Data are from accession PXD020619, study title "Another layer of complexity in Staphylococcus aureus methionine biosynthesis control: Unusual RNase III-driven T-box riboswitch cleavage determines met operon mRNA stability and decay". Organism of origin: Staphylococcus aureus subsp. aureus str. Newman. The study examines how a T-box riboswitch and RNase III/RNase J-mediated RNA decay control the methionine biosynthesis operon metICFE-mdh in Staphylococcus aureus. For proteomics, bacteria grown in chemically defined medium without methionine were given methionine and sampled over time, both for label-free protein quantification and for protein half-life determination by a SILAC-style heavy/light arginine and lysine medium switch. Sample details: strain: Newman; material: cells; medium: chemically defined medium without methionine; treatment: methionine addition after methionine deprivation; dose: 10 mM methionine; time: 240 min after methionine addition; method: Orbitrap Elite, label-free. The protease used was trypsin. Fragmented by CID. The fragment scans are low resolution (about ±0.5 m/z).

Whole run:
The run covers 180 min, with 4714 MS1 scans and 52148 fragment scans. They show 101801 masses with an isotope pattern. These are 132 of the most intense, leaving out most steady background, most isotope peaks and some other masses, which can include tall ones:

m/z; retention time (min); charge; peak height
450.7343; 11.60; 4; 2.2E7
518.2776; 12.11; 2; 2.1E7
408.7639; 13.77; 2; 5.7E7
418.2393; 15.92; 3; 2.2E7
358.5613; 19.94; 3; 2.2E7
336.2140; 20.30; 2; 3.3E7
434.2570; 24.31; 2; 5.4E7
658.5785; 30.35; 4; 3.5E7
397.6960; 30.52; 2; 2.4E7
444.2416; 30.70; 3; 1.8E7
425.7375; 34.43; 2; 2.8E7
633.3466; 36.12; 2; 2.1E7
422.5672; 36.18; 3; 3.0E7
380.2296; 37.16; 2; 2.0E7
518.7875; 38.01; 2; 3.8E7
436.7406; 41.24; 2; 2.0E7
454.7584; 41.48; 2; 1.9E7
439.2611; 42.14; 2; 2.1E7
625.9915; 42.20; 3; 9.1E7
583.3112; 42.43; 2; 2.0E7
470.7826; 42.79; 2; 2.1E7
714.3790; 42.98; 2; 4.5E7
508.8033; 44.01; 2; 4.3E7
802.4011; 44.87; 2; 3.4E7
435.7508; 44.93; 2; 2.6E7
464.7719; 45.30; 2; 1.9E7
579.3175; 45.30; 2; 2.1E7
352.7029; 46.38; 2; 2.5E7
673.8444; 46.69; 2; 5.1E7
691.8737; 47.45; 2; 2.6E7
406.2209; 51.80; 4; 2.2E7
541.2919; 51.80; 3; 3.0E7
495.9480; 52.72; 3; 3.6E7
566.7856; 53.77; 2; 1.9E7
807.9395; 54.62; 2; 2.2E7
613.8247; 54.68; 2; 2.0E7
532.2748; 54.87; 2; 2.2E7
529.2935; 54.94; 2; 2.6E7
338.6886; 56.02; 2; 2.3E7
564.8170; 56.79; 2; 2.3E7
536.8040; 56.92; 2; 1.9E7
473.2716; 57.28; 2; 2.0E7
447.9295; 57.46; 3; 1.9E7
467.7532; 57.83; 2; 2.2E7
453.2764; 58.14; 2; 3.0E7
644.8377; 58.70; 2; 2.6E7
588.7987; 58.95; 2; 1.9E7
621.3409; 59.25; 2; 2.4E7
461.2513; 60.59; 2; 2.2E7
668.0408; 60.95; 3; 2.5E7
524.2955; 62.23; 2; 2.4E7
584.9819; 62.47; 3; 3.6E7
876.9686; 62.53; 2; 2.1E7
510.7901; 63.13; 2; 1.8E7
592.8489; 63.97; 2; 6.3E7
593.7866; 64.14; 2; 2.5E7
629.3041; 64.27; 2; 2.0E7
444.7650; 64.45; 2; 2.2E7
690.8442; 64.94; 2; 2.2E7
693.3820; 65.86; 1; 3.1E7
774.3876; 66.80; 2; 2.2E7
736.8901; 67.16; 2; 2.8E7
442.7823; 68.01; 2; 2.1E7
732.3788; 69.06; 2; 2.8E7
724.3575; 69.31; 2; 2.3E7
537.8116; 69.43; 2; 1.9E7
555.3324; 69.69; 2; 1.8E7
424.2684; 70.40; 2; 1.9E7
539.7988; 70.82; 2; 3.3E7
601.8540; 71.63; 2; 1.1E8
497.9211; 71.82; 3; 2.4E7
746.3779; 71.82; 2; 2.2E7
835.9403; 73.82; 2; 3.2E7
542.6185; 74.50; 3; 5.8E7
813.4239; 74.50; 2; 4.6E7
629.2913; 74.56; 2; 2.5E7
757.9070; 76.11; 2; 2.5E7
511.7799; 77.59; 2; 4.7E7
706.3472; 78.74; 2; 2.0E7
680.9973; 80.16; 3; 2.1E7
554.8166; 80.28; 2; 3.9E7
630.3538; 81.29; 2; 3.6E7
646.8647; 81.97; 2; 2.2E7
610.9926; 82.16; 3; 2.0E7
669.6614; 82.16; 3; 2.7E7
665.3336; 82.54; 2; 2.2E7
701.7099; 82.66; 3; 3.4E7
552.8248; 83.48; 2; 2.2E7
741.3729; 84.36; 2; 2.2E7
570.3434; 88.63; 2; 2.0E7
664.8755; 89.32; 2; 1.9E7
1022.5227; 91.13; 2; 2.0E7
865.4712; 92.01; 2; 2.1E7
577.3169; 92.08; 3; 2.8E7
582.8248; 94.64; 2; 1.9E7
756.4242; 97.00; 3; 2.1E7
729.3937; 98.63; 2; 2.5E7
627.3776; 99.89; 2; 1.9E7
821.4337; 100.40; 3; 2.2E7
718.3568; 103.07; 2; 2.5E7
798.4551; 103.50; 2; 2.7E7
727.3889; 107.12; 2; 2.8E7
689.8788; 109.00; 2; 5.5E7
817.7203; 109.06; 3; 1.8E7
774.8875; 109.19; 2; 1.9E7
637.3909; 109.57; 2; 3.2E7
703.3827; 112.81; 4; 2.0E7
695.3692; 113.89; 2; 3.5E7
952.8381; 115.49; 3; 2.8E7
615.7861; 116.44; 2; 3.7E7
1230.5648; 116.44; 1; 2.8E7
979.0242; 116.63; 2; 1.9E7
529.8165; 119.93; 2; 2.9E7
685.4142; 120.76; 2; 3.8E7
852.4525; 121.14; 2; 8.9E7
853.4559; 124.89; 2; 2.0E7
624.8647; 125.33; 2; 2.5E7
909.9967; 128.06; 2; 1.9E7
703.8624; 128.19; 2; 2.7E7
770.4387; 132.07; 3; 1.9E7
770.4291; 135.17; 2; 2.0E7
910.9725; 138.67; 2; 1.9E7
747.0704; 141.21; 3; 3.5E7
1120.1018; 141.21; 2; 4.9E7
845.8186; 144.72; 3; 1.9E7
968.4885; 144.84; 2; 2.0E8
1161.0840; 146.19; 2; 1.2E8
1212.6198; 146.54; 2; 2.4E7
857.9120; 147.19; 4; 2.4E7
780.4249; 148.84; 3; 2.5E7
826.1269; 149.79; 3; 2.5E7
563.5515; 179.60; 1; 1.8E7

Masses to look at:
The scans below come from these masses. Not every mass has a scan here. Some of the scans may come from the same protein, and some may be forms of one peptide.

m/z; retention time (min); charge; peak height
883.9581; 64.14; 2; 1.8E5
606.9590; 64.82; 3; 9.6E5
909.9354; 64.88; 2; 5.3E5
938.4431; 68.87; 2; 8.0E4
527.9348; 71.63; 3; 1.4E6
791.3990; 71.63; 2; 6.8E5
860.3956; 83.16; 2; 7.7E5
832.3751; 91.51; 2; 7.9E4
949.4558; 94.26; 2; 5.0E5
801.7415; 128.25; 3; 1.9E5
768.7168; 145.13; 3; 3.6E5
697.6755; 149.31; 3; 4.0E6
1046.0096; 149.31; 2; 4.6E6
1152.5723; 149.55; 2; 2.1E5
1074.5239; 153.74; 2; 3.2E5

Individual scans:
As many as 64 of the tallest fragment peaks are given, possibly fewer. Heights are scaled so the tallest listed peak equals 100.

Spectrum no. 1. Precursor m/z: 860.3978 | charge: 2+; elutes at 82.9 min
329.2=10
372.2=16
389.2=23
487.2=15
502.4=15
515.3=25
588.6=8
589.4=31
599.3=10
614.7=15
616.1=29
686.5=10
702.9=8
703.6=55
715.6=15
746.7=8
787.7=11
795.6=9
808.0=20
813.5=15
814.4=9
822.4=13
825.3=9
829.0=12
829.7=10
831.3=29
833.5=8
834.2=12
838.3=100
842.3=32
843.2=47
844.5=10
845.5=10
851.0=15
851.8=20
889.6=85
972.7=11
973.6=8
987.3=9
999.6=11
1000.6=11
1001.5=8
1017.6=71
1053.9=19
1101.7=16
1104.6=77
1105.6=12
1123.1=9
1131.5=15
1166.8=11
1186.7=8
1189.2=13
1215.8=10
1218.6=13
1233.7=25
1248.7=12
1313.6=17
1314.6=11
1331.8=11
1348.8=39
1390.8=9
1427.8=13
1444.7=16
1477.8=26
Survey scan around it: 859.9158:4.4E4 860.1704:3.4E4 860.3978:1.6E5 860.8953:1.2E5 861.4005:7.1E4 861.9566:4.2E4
Matched peaks: 389.2 (y3 +LEK), 502.4 (y4 +L), 589.4 (y5 +S), 703.6 (y6 +N), 889.6 (y7 +W), 1017.6 (y8 +Q), 1104.6 (y9 +S), 1233.7 (y10 +E), 1348.8 (y11 +D), 1477.8 (y12 +E), 372.2 (b3 +[+57.0215]-ANE), 487.2 (b4 +D), 616.1 (b5 +E), 831.3 (b7 +SQ), 1131.5 (b9 +WN), 1218.6 (b10 +S), 1444.7 (b12 +LL), 599.3 (b5-NH3), 813.5 (b7-H2O), 1313.6 (b11-H2O), 1427.8 (b12-NH3), 686.5 (y6-NH3 or b6-NH3), 999.6 (b8-H2O or y8-H2O), 1331.8 (b11 or y11-NH3), 1105.6 (y9 isotope)
Interpretation: [+57.0215]-ANEDESQWNSLLEK (prob. 0.65)

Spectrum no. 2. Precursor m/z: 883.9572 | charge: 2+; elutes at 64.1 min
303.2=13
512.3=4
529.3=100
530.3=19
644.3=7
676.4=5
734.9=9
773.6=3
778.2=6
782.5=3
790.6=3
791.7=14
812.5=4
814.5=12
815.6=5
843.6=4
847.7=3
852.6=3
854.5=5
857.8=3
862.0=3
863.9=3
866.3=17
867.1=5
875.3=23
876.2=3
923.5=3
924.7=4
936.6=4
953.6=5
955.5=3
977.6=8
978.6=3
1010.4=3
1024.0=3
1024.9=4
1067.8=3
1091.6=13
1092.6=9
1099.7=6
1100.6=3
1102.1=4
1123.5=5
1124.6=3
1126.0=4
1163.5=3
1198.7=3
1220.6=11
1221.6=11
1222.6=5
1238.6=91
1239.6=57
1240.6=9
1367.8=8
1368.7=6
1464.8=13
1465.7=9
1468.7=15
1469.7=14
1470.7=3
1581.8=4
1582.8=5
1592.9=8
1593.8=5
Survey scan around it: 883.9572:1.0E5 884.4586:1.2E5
Matched peaks: 303.2 (y2 +KR), 529.3 (y4 +PE), 644.3 (y5 +D), 814.5 (y7 +GL), 977.6 (y8 +Y), 1091.6 (y9 +N), 1220.6 (y10 +E), 1367.8 (y11 +F), 1468.7 (y12 +T), 734.9 (y12++), 1581.8 (y13 +L), 791.7 (y13++), 676.4 (b5), 790.6 (b6 +N), 953.6 (b7 +Y), 1010.4 (b8 +G), 1123.5 (b9 +L), 1238.6 (b10 +D), 1464.8 (b12 +PE), 1592.9 (b13 +K), 512.3 (y4-NH3), 936.6 (b7-NH3), 815.6 (y7 isotope), 978.6 (y8 isotope), 1092.6 (y9 isotope), 1124.6 (b9 isotope), 1239.6 (b10 isotope), 1368.7 (y11 isotope), 1465.7 (b12 isotope), 1469.7 (y12 isotope), 1593.8 (b13 isotope)
Interpretation: [+57.0215]-KLTFENYGLDPEKR (prob. 0.70) / K[+57.0215]LTFENYGLDPEKR (prob. 0.20)

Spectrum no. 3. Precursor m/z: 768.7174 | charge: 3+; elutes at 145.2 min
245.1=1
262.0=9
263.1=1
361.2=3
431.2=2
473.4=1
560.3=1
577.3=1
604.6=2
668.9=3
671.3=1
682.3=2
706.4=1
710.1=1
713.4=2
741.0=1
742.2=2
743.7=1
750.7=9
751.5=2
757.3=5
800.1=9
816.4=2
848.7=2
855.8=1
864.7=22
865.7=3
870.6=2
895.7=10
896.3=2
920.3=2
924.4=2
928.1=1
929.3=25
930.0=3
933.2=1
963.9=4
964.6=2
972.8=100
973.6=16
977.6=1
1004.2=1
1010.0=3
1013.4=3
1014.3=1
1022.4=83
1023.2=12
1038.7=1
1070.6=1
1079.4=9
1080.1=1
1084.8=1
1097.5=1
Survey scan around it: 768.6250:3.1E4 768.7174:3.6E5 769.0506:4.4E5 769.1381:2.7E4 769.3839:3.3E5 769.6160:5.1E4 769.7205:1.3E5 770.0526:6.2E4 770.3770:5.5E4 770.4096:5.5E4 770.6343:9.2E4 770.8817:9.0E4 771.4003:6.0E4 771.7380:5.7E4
Matched peaks: 668.9 (y10++), 750.7 (y11++ +Y), 800.1 (y12++ +V), 864.7 (y13++ +E), 929.3 (y14++ +E), 1022.4 (y16++ +VS), 262.0 (b2 +FN), 361.2 (b3 +V), 431.2 (b4-NH3), 972.8 (y15++ or b16++), 1079.4 (y17++ or b9-H2O)
Interpretation: FNVSEEVYEIFQNTMLK[+57.0215]R (prob. 0.60) / FNVSEEVYEIFQNTM[+57.0215]LKR (prob. 0.10)

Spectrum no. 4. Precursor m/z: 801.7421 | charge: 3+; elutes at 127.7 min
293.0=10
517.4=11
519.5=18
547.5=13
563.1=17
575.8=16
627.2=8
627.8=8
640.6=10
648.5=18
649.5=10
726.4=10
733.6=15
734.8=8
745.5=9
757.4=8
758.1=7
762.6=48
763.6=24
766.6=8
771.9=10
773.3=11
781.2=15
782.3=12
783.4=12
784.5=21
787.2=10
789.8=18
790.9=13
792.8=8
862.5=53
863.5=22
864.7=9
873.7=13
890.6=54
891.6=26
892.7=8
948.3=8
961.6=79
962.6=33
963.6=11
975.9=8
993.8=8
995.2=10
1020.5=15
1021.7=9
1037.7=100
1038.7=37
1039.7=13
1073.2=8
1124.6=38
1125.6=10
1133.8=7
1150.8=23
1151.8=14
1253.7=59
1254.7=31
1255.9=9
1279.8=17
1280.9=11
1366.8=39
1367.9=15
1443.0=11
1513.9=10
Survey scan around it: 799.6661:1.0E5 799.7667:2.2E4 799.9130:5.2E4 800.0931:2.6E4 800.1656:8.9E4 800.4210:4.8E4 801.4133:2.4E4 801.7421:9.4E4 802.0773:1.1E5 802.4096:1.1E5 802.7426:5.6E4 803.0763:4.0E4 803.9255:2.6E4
Matched peaks: 547.5 (y4), 648.5 (y5 +T), 762.6 (y6 +N), 890.6 (y7 +Q), 1037.7 (y8 +F), 519.5 (y8++), 1150.8 (y9 +I), 1279.8 (y10 +E), 640.6 (y10++), 1443.0 (y11 +Y), 771.9 (y12++ +V), 993.8 (y16++), 517.4 (b4), 733.6 (b6 +SE), 862.5 (b7 +E), 961.6 (b8 +V), 563.1 (b9++ +Y), 1253.7 (b10 +E), 1366.8 (b11 +I), 1513.9 (b12 +F), 757.4 (b12++), 745.5 (y6-NH3), 1133.8 (y9-NH3), 763.6 (y6 isotope), 863.5 (b7 isotope), 891.6 (y7 isotope), 962.6 (b8 isotope), 1038.7 (y8 isotope), 1151.8 (y9 isotope), 1254.7 (b10 isotope), 1280.9 (y10 isotope), 1367.9 (b11 isotope)
Interpretation: RFNVSEEVYEIFQNTMLKR (prob. 0.99)

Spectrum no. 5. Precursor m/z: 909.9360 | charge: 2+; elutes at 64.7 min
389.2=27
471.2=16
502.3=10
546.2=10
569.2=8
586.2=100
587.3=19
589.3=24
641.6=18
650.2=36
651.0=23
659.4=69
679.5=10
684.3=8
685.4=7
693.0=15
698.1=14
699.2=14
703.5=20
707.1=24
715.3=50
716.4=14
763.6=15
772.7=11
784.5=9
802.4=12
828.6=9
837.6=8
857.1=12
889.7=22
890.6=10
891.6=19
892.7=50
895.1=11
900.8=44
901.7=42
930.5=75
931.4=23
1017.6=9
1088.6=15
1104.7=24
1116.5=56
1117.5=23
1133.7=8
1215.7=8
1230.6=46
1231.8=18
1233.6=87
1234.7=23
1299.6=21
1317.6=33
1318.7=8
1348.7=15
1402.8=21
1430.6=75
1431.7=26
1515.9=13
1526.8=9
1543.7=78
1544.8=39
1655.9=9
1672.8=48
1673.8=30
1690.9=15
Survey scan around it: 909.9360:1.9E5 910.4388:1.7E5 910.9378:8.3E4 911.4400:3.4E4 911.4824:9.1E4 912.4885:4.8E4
Matched peaks: 389.2 (y3 +LEK), 502.3 (y4 +L), 589.3 (y5 +S), 703.5 (y6 +N), 1017.6 (y8 +QW), 1104.7 (y9 +S), 1233.6 (y10 +E), 1348.7 (y11 +D), 471.2 (b4), 586.2 (b5 +D), 715.3 (b6 +E), 802.4 (b7 +S), 930.5 (b8 +Q), 1116.5 (b9 +W), 1230.6 (b10 +N), 1317.6 (b11 +S), 659.4 (b11++), 1430.6 (b12 +L), 1543.7 (b13 +L), 1672.8 (b14 +E), 1215.7 (y10-H2O), 569.2 (b5-NH3), 1299.6 (b11-H2O), 1526.8 (b13-NH3), 900.8 (precursor-H2O++), 587.3 (b5 isotope), 716.4 (b6 isotope), 931.4 (b8 isotope), 1117.5 (b9 isotope), 1231.8 (b10 isotope), 1234.7 (y10 isotope), 1318.7 (b11 isotope), 1431.7 (b12 isotope), 1544.8 (b13 isotope), 1673.8 (b14 isotope)
Interpretation: RANEDESQWNSLLEK (prob. 0.99)

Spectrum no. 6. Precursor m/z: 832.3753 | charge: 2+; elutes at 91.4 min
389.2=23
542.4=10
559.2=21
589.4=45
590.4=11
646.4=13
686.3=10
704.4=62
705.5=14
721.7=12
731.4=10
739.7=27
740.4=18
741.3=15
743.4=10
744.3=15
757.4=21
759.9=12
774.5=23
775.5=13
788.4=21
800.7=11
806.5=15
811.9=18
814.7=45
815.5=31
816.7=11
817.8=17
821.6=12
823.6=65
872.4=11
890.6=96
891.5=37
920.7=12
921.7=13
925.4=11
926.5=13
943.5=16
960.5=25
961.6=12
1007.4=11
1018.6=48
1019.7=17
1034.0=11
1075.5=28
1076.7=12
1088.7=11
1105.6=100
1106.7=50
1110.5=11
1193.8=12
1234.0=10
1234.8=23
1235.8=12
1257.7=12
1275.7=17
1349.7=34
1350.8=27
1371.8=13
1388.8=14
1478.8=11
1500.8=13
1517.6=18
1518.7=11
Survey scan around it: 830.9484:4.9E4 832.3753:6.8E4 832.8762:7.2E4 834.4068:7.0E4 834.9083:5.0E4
Compared with scan 5, this peptide measures about 155.12 Da lighter. Shared peaks include that scan's y3 and y5. Shifted by that mass: that scan's b10 to 1075.5 (b9 here), b12 to 1275.7 (b11 here), b13 to 1388.8 (b12 here), b14 to 1517.6 (b13 here).
Matched peaks: 389.2 (y3 +LEK), 589.4 (y5 +SL), 704.4 (y6 +N[+0.9840]), 890.6 (y7 +W), 1018.6 (y8 +Q), 1105.6 (y9 +S), 1234.8 (y10 +E), 1349.7 (y11 +D), 1478.8 (y12 +E), 559.2 (b5), 646.4 (b6 +S), 774.5 (b7 +Q), 960.5 (b8 +W), 1075.5 (b9 +N[+0.9840]), 1275.7 (b11 +SL), 1388.8 (b12 +L), 1517.6 (b13 +E), 542.4 (b5-NH3), 757.4 (b7-NH3), 1257.7 (b11-H2O), 1500.8 (b13-NH3), 823.6 (precursor-H2O++), 590.4 (y5 isotope), 705.5 (y6 isotope), 775.5 (b7 isotope), 891.5 (y7 isotope), 961.6 (b8 isotope), 1019.7 (y8 isotope), 1106.7 (y9 isotope), 1235.8 (y10 isotope), 1350.8 (y11 isotope), 1518.7 (b13 isotope)
Interpretation: ANEDESQWN[+0.9840]SLLEK (prob. 0.99)

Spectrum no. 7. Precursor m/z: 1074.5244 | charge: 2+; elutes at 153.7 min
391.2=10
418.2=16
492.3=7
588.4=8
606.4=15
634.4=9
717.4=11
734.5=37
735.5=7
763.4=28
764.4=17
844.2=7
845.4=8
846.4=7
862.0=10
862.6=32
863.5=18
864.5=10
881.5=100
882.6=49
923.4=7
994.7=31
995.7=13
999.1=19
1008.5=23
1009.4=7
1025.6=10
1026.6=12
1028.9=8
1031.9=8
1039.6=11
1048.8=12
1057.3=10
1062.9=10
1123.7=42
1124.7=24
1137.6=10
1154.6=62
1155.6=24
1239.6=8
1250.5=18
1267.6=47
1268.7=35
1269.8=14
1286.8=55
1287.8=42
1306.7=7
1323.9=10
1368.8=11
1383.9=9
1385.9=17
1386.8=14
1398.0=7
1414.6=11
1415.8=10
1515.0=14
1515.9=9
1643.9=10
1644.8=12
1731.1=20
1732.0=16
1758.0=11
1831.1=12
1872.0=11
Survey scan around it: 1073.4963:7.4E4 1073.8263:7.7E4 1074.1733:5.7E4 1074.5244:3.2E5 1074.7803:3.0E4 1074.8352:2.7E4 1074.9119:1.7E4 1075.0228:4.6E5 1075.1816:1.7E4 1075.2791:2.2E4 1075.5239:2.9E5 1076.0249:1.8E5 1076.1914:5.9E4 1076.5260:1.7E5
Matched peaks: 391.2 (y3 +MLK), 492.3 (y4 +T), 606.4 (y5 +N), 734.5 (y6 +Q), 881.5 (y7 +F), 994.7 (y8 +I), 1123.7 (y9 +E), 1286.8 (y10 +Y), 1385.9 (y11 +V), 1515.0 (y12 +E), 1643.9 (y13 +E), 1731.1 (y14 +S), 418.2 (b3 +[+57.0215]-FNV), 634.4 (b5 +SE), 763.4 (b6 +E), 862.6 (b7 +V), 1025.6 (b8 +Y), 1154.6 (b9 +E), 1267.6 (b10 +I), 1414.6 (b11 +F), 1758.0 (b14 +QNT), 588.4 (y5-H2O), 717.4 (y6-NH3), 1368.8 (y11-NH3), 845.4 (b7-NH3), 1008.5 (b8-NH3), 1137.6 (b9-NH3), 1250.5 (b10-NH3), 1872.0 (b15-NH3), 1239.6 (a10), 764.4 (b6 isotope), 863.5 (b7 isotope), 882.6 (y7 isotope), 995.7 (y8 isotope), 1009.4 (b8-NH3 isotope), 1124.7 (y9 isotope), 1155.6 (b9 isotope), 1268.7 (b10 isotope), 1287.8 (y10 isotope), 1386.8 (y11 isotope), 1415.8 (b11 isotope), 1515.9 (y12 isotope), 1644.8 (y13 isotope), 1732.0 (y14 isotope)
Interpretation: [+57.0215]-FNVSEEVYEIFQNTMLK (prob. 0.70)

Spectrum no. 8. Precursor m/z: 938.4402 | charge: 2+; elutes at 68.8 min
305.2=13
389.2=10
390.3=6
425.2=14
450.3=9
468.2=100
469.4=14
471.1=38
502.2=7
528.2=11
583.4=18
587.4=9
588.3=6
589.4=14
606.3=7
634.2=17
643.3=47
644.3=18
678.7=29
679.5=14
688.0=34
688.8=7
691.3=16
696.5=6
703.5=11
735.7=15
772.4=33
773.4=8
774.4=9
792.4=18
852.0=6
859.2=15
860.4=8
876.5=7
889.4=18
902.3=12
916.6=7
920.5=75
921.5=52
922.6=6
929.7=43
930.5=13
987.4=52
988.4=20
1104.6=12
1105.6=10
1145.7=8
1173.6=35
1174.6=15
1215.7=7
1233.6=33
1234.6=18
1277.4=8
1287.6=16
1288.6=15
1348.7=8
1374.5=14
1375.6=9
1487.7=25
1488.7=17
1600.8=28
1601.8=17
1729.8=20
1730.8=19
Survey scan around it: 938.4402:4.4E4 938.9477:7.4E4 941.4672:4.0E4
Matched peaks: 389.2 (y3 +LEK), 502.2 (y4 +L), 589.4 (y5 +S), 703.5 (y6 +N), 889.4 (y7 +W), 1104.6 (y9 +SQ), 1233.6 (y10 +E), 1348.7 (y11 +D), 528.2 (b4), 643.3 (b5 +D), 772.4 (b6 +E), 859.2 (b7 +S), 987.4 (b8 +Q), 1173.6 (b9 +W), 587.4 (b9++), 1287.6 (b10 +N), 1374.5 (b11 +S), 688.0 (b11++), 1487.7 (b12 +L), 1600.8 (b13 +L), 1729.8 (b14 +E), 1215.7 (y10-H2O), 929.7 (precursor-H2O++), 644.3 (b5 isotope), 773.4 (b6 isotope), 860.4 (b7 isotope), 988.4 (b8 isotope), 1174.6 (b9 isotope), 1234.6 (y10 isotope), 1288.6 (b10 isotope), 1375.6 (b11 isotope), 1488.7 (b12 isotope), 1601.8 (b13 isotope), 1730.8 (b14 isotope)
Interpretation: [+57.0215]-RANEDESQWNSLLEK (prob. 0.20) / RANE[+57.0215]DESQWNSLLEK (prob. 0.10)

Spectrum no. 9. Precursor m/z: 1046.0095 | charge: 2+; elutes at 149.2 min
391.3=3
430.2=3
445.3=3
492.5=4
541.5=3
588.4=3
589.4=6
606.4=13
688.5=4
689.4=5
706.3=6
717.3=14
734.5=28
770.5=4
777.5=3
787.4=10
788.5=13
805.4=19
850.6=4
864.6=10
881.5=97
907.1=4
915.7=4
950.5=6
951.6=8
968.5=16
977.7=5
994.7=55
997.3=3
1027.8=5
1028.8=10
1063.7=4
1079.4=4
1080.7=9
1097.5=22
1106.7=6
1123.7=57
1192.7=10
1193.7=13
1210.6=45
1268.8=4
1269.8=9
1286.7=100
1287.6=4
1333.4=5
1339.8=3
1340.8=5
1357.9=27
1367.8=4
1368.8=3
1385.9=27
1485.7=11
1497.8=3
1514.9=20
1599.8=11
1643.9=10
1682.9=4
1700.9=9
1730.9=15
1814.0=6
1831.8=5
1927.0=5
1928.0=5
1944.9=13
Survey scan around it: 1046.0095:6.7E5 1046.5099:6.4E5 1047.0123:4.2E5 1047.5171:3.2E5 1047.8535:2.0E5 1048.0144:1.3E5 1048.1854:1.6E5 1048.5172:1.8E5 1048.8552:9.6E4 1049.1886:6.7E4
Matched peaks: 391.3 (y3 +MLK), 492.5 (y4 +T), 606.4 (y5 +N), 734.5 (y6 +Q), 881.5 (y7 +F), 994.7 (y8 +I), 1123.7 (y9 +E), 1286.7 (y10 +Y), 1385.9 (y11 +V), 1514.9 (y12 +E), 1643.9 (y13 +E), 1730.9 (y14 +S), 915.7 (y15++ +V), 706.3 (b6), 805.4 (b7 +V), 968.5 (b8 +Y), 1097.5 (b9 +E), 1210.6 (b10 +I), 1357.9 (b11 +F), 1485.7 (b12 +Q), 1599.8 (b13 +N), 1700.9 (b14 +T), 1831.8 (b15 +M), 1944.9 (b16 +L), 588.4 (y5-H2O), 589.4 (y5-NH3), 1106.7 (y9-NH3), 1268.8 (y10-H2O), 1367.8 (y11-H2O), 1497.8 (y12-NH3), 430.2 (b4-H2O), 688.5 (b6-H2O), 689.4 (b6-NH3), 787.4 (b7-H2O), 788.5 (b7-NH3), 950.5 (b8-H2O), 951.6 (b8-NH3), 1079.4 (b9-H2O), 1192.7 (b10-H2O), 1193.7 (b10-NH3), 1339.8 (b11-H2O), 1340.8 (b11-NH3), 1682.9 (b14-H2O), 777.5 (a7), 1287.6 (y10 isotope)
Interpretation: FNVSEEVYEIFQNTMLK (prob. 0.99)

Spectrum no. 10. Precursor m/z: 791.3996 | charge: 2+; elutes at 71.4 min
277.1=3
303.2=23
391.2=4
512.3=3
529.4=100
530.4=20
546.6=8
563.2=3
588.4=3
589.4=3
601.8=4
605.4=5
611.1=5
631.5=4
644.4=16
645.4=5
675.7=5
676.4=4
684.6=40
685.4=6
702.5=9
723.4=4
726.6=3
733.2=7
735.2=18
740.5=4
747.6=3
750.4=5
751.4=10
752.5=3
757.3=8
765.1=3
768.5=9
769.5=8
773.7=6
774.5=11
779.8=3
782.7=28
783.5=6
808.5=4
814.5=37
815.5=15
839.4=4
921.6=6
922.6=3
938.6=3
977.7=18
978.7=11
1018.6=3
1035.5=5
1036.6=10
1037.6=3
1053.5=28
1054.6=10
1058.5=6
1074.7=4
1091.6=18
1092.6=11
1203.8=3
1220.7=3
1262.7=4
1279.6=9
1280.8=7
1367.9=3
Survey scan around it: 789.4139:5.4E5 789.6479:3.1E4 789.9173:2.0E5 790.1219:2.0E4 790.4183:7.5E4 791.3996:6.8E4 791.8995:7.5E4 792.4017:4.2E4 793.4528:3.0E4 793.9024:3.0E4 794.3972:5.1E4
Matched peaks: 303.2 (y2 +KR), 529.4 (y4 +PE), 644.4 (y5 +D), 757.3 (y6 +L), 814.5 (y7 +G), 977.7 (y8 +Y), 1091.6 (y9 +N), 1220.7 (y10 +E), 1367.9 (y11 +F), 684.6 (y11++), 735.2 (y12++ +T), 605.4 (b5), 768.5 (b6 +Y), 938.6 (b8 +GL), 1053.5 (b9 +D), 1279.6 (b11 +PE), 512.3 (y4-NH3), 588.4 (b5-NH3), 750.4 (b6-H2O), 751.4 (b6-NH3), 808.5 (b7-NH3), 921.6 (b8-NH3), 1035.5 (b9-H2O), 1036.6 (b9-NH3), 1262.7 (b11-NH3), 782.7 (precursor-H2O++), 530.4 (y4 isotope), 645.4 (y5 isotope), 752.5 (b6-NH3 isotope), 815.5 (y7 isotope), 922.6 (b8-NH3 isotope), 978.7 (y8 isotope), 1037.6 (b9-NH3 isotope), 1054.6 (b9 isotope), 1092.6 (y9 isotope), 1280.8 (b11 isotope)
Interpretation: LTFENYGLDPEKR (prob. 0.99)

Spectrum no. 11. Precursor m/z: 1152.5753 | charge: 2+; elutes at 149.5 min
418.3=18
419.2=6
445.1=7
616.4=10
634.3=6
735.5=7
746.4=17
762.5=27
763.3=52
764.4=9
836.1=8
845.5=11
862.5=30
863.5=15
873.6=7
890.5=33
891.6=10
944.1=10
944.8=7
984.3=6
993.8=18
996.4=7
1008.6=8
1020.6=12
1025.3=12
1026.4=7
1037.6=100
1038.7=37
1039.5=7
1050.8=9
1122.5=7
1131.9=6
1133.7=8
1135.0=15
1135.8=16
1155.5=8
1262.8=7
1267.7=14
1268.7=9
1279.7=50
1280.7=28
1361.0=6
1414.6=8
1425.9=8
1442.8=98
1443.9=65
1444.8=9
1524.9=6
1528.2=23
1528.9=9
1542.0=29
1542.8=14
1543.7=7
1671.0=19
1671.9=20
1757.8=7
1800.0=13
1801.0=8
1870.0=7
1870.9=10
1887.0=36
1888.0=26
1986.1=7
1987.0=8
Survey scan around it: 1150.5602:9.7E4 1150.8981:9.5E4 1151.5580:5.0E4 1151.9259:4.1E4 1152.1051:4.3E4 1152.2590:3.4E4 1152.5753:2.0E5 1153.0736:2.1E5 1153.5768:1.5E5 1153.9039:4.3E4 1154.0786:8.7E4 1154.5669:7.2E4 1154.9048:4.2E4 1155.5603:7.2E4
Against scan 4, the neutral mass is about 99.07 Da lighter. Recurring here: scan 4's y6, y7, y8, y10, y11 and y16++. Moved by the same mass: scan 4's b4 to 418.3 (b3 here), b6 to 634.3 (b5 here), b7 to 763.3 (b6 here), b8 to 862.5 (b7 here), b11 to 1267.7 (b10 here).
Matched peaks: 762.5 (y6), 890.5 (y7 +Q), 1037.6 (y8 +F), 1279.7 (y10 +EI), 1442.8 (y11 +Y), 1542.0 (y12 +V), 1671.0 (y13 +E), 836.1 (y13++), 1800.0 (y14 +E), 1887.0 (y15 +S), 944.1 (y15++), 1986.1 (y16 +V), 993.8 (y16++), 1050.8 (y17++ +N), 418.3 (b3 +[+57.0215]-FNV), 634.3 (b5 +SE), 763.3 (b6 +E), 862.5 (b7 +V), 1267.7 (b10 +YEI), 1414.6 (b11 +F), 1542.8 (b12 +Q), 1757.8 (b14 +NT), 873.6 (y7-NH3), 1020.6 (y8-NH3), 1133.7 (y9-NH3), 1262.8 (y10-NH3), 1425.9 (y11-NH3), 1870.0 (y15-NH3), 616.4 (b5-H2O), 746.4 (b6-NH3), 845.5 (b7-NH3), 1008.6 (b8-NH3), 1870.9 (b15-H2O), 735.5 (a6), 419.2 (b3 isotope), 764.4 (b6 isotope), 863.5 (b7 isotope), 891.6 (y7 isotope), 1038.7 (y8 isotope), 1268.7 (b10 isotope), 1280.7 (y10 isotope), 1443.9 (y11 isotope), 1543.7 (b12 isotope), 1671.9 (y13 isotope), 1801.0 (y14 isotope), 1888.0 (y15 isotope), 1987.0 (y16 isotope)
Interpretation: [+57.0215]-FNVSEEVYEIFQNTMLKR (prob. 0.85)

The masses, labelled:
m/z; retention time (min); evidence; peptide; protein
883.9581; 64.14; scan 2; [+57.0215]-KLTFENYGLDPEKR (site uncertain); tkt
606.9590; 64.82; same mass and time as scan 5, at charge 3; RANEDESQWNSLLEK; tkt
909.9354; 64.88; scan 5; RANEDESQWNSLLEK; tkt
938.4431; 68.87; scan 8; [+57.0215]-RANEDESQWNSLLEK (only a guess); tkt, if the peptide is right
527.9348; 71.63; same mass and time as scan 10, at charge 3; LTFENYGLDPEKR; tkt
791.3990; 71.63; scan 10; LTFENYGLDPEKR; tkt
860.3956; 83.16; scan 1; [+57.0215]-ANEDESQWNSLLEK (uncertain); tkt, if the peptide is right
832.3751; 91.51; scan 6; ANEDESQWN[+0.9840]SLLEK; tkt
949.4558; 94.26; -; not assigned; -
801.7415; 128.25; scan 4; RFNVSEEVYEIFQNTMLKR; tkt
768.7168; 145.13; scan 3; FNVSEEVYEIFQNTMLK[+57.0215]R (uncertain); tkt, if the peptide is right
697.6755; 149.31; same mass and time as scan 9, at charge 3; FNVSEEVYEIFQNTMLK; tkt
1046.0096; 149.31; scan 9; FNVSEEVYEIFQNTMLK; tkt
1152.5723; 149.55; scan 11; [+57.0215]-FNVSEEVYEIFQNTMLKR; tkt
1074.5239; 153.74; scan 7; [+57.0215]-FNVSEEVYEIFQNTMLK (uncertain); tkt, if the peptide is right

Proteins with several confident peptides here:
- Scans 2, 4, 5, 6, 9, 10 and 11: 7 peptides of Transketolase (tkt, P66962). These scans cover residues 271-316 of its 662 residues. Scans 1, 3, 7 and 8 may belong here too.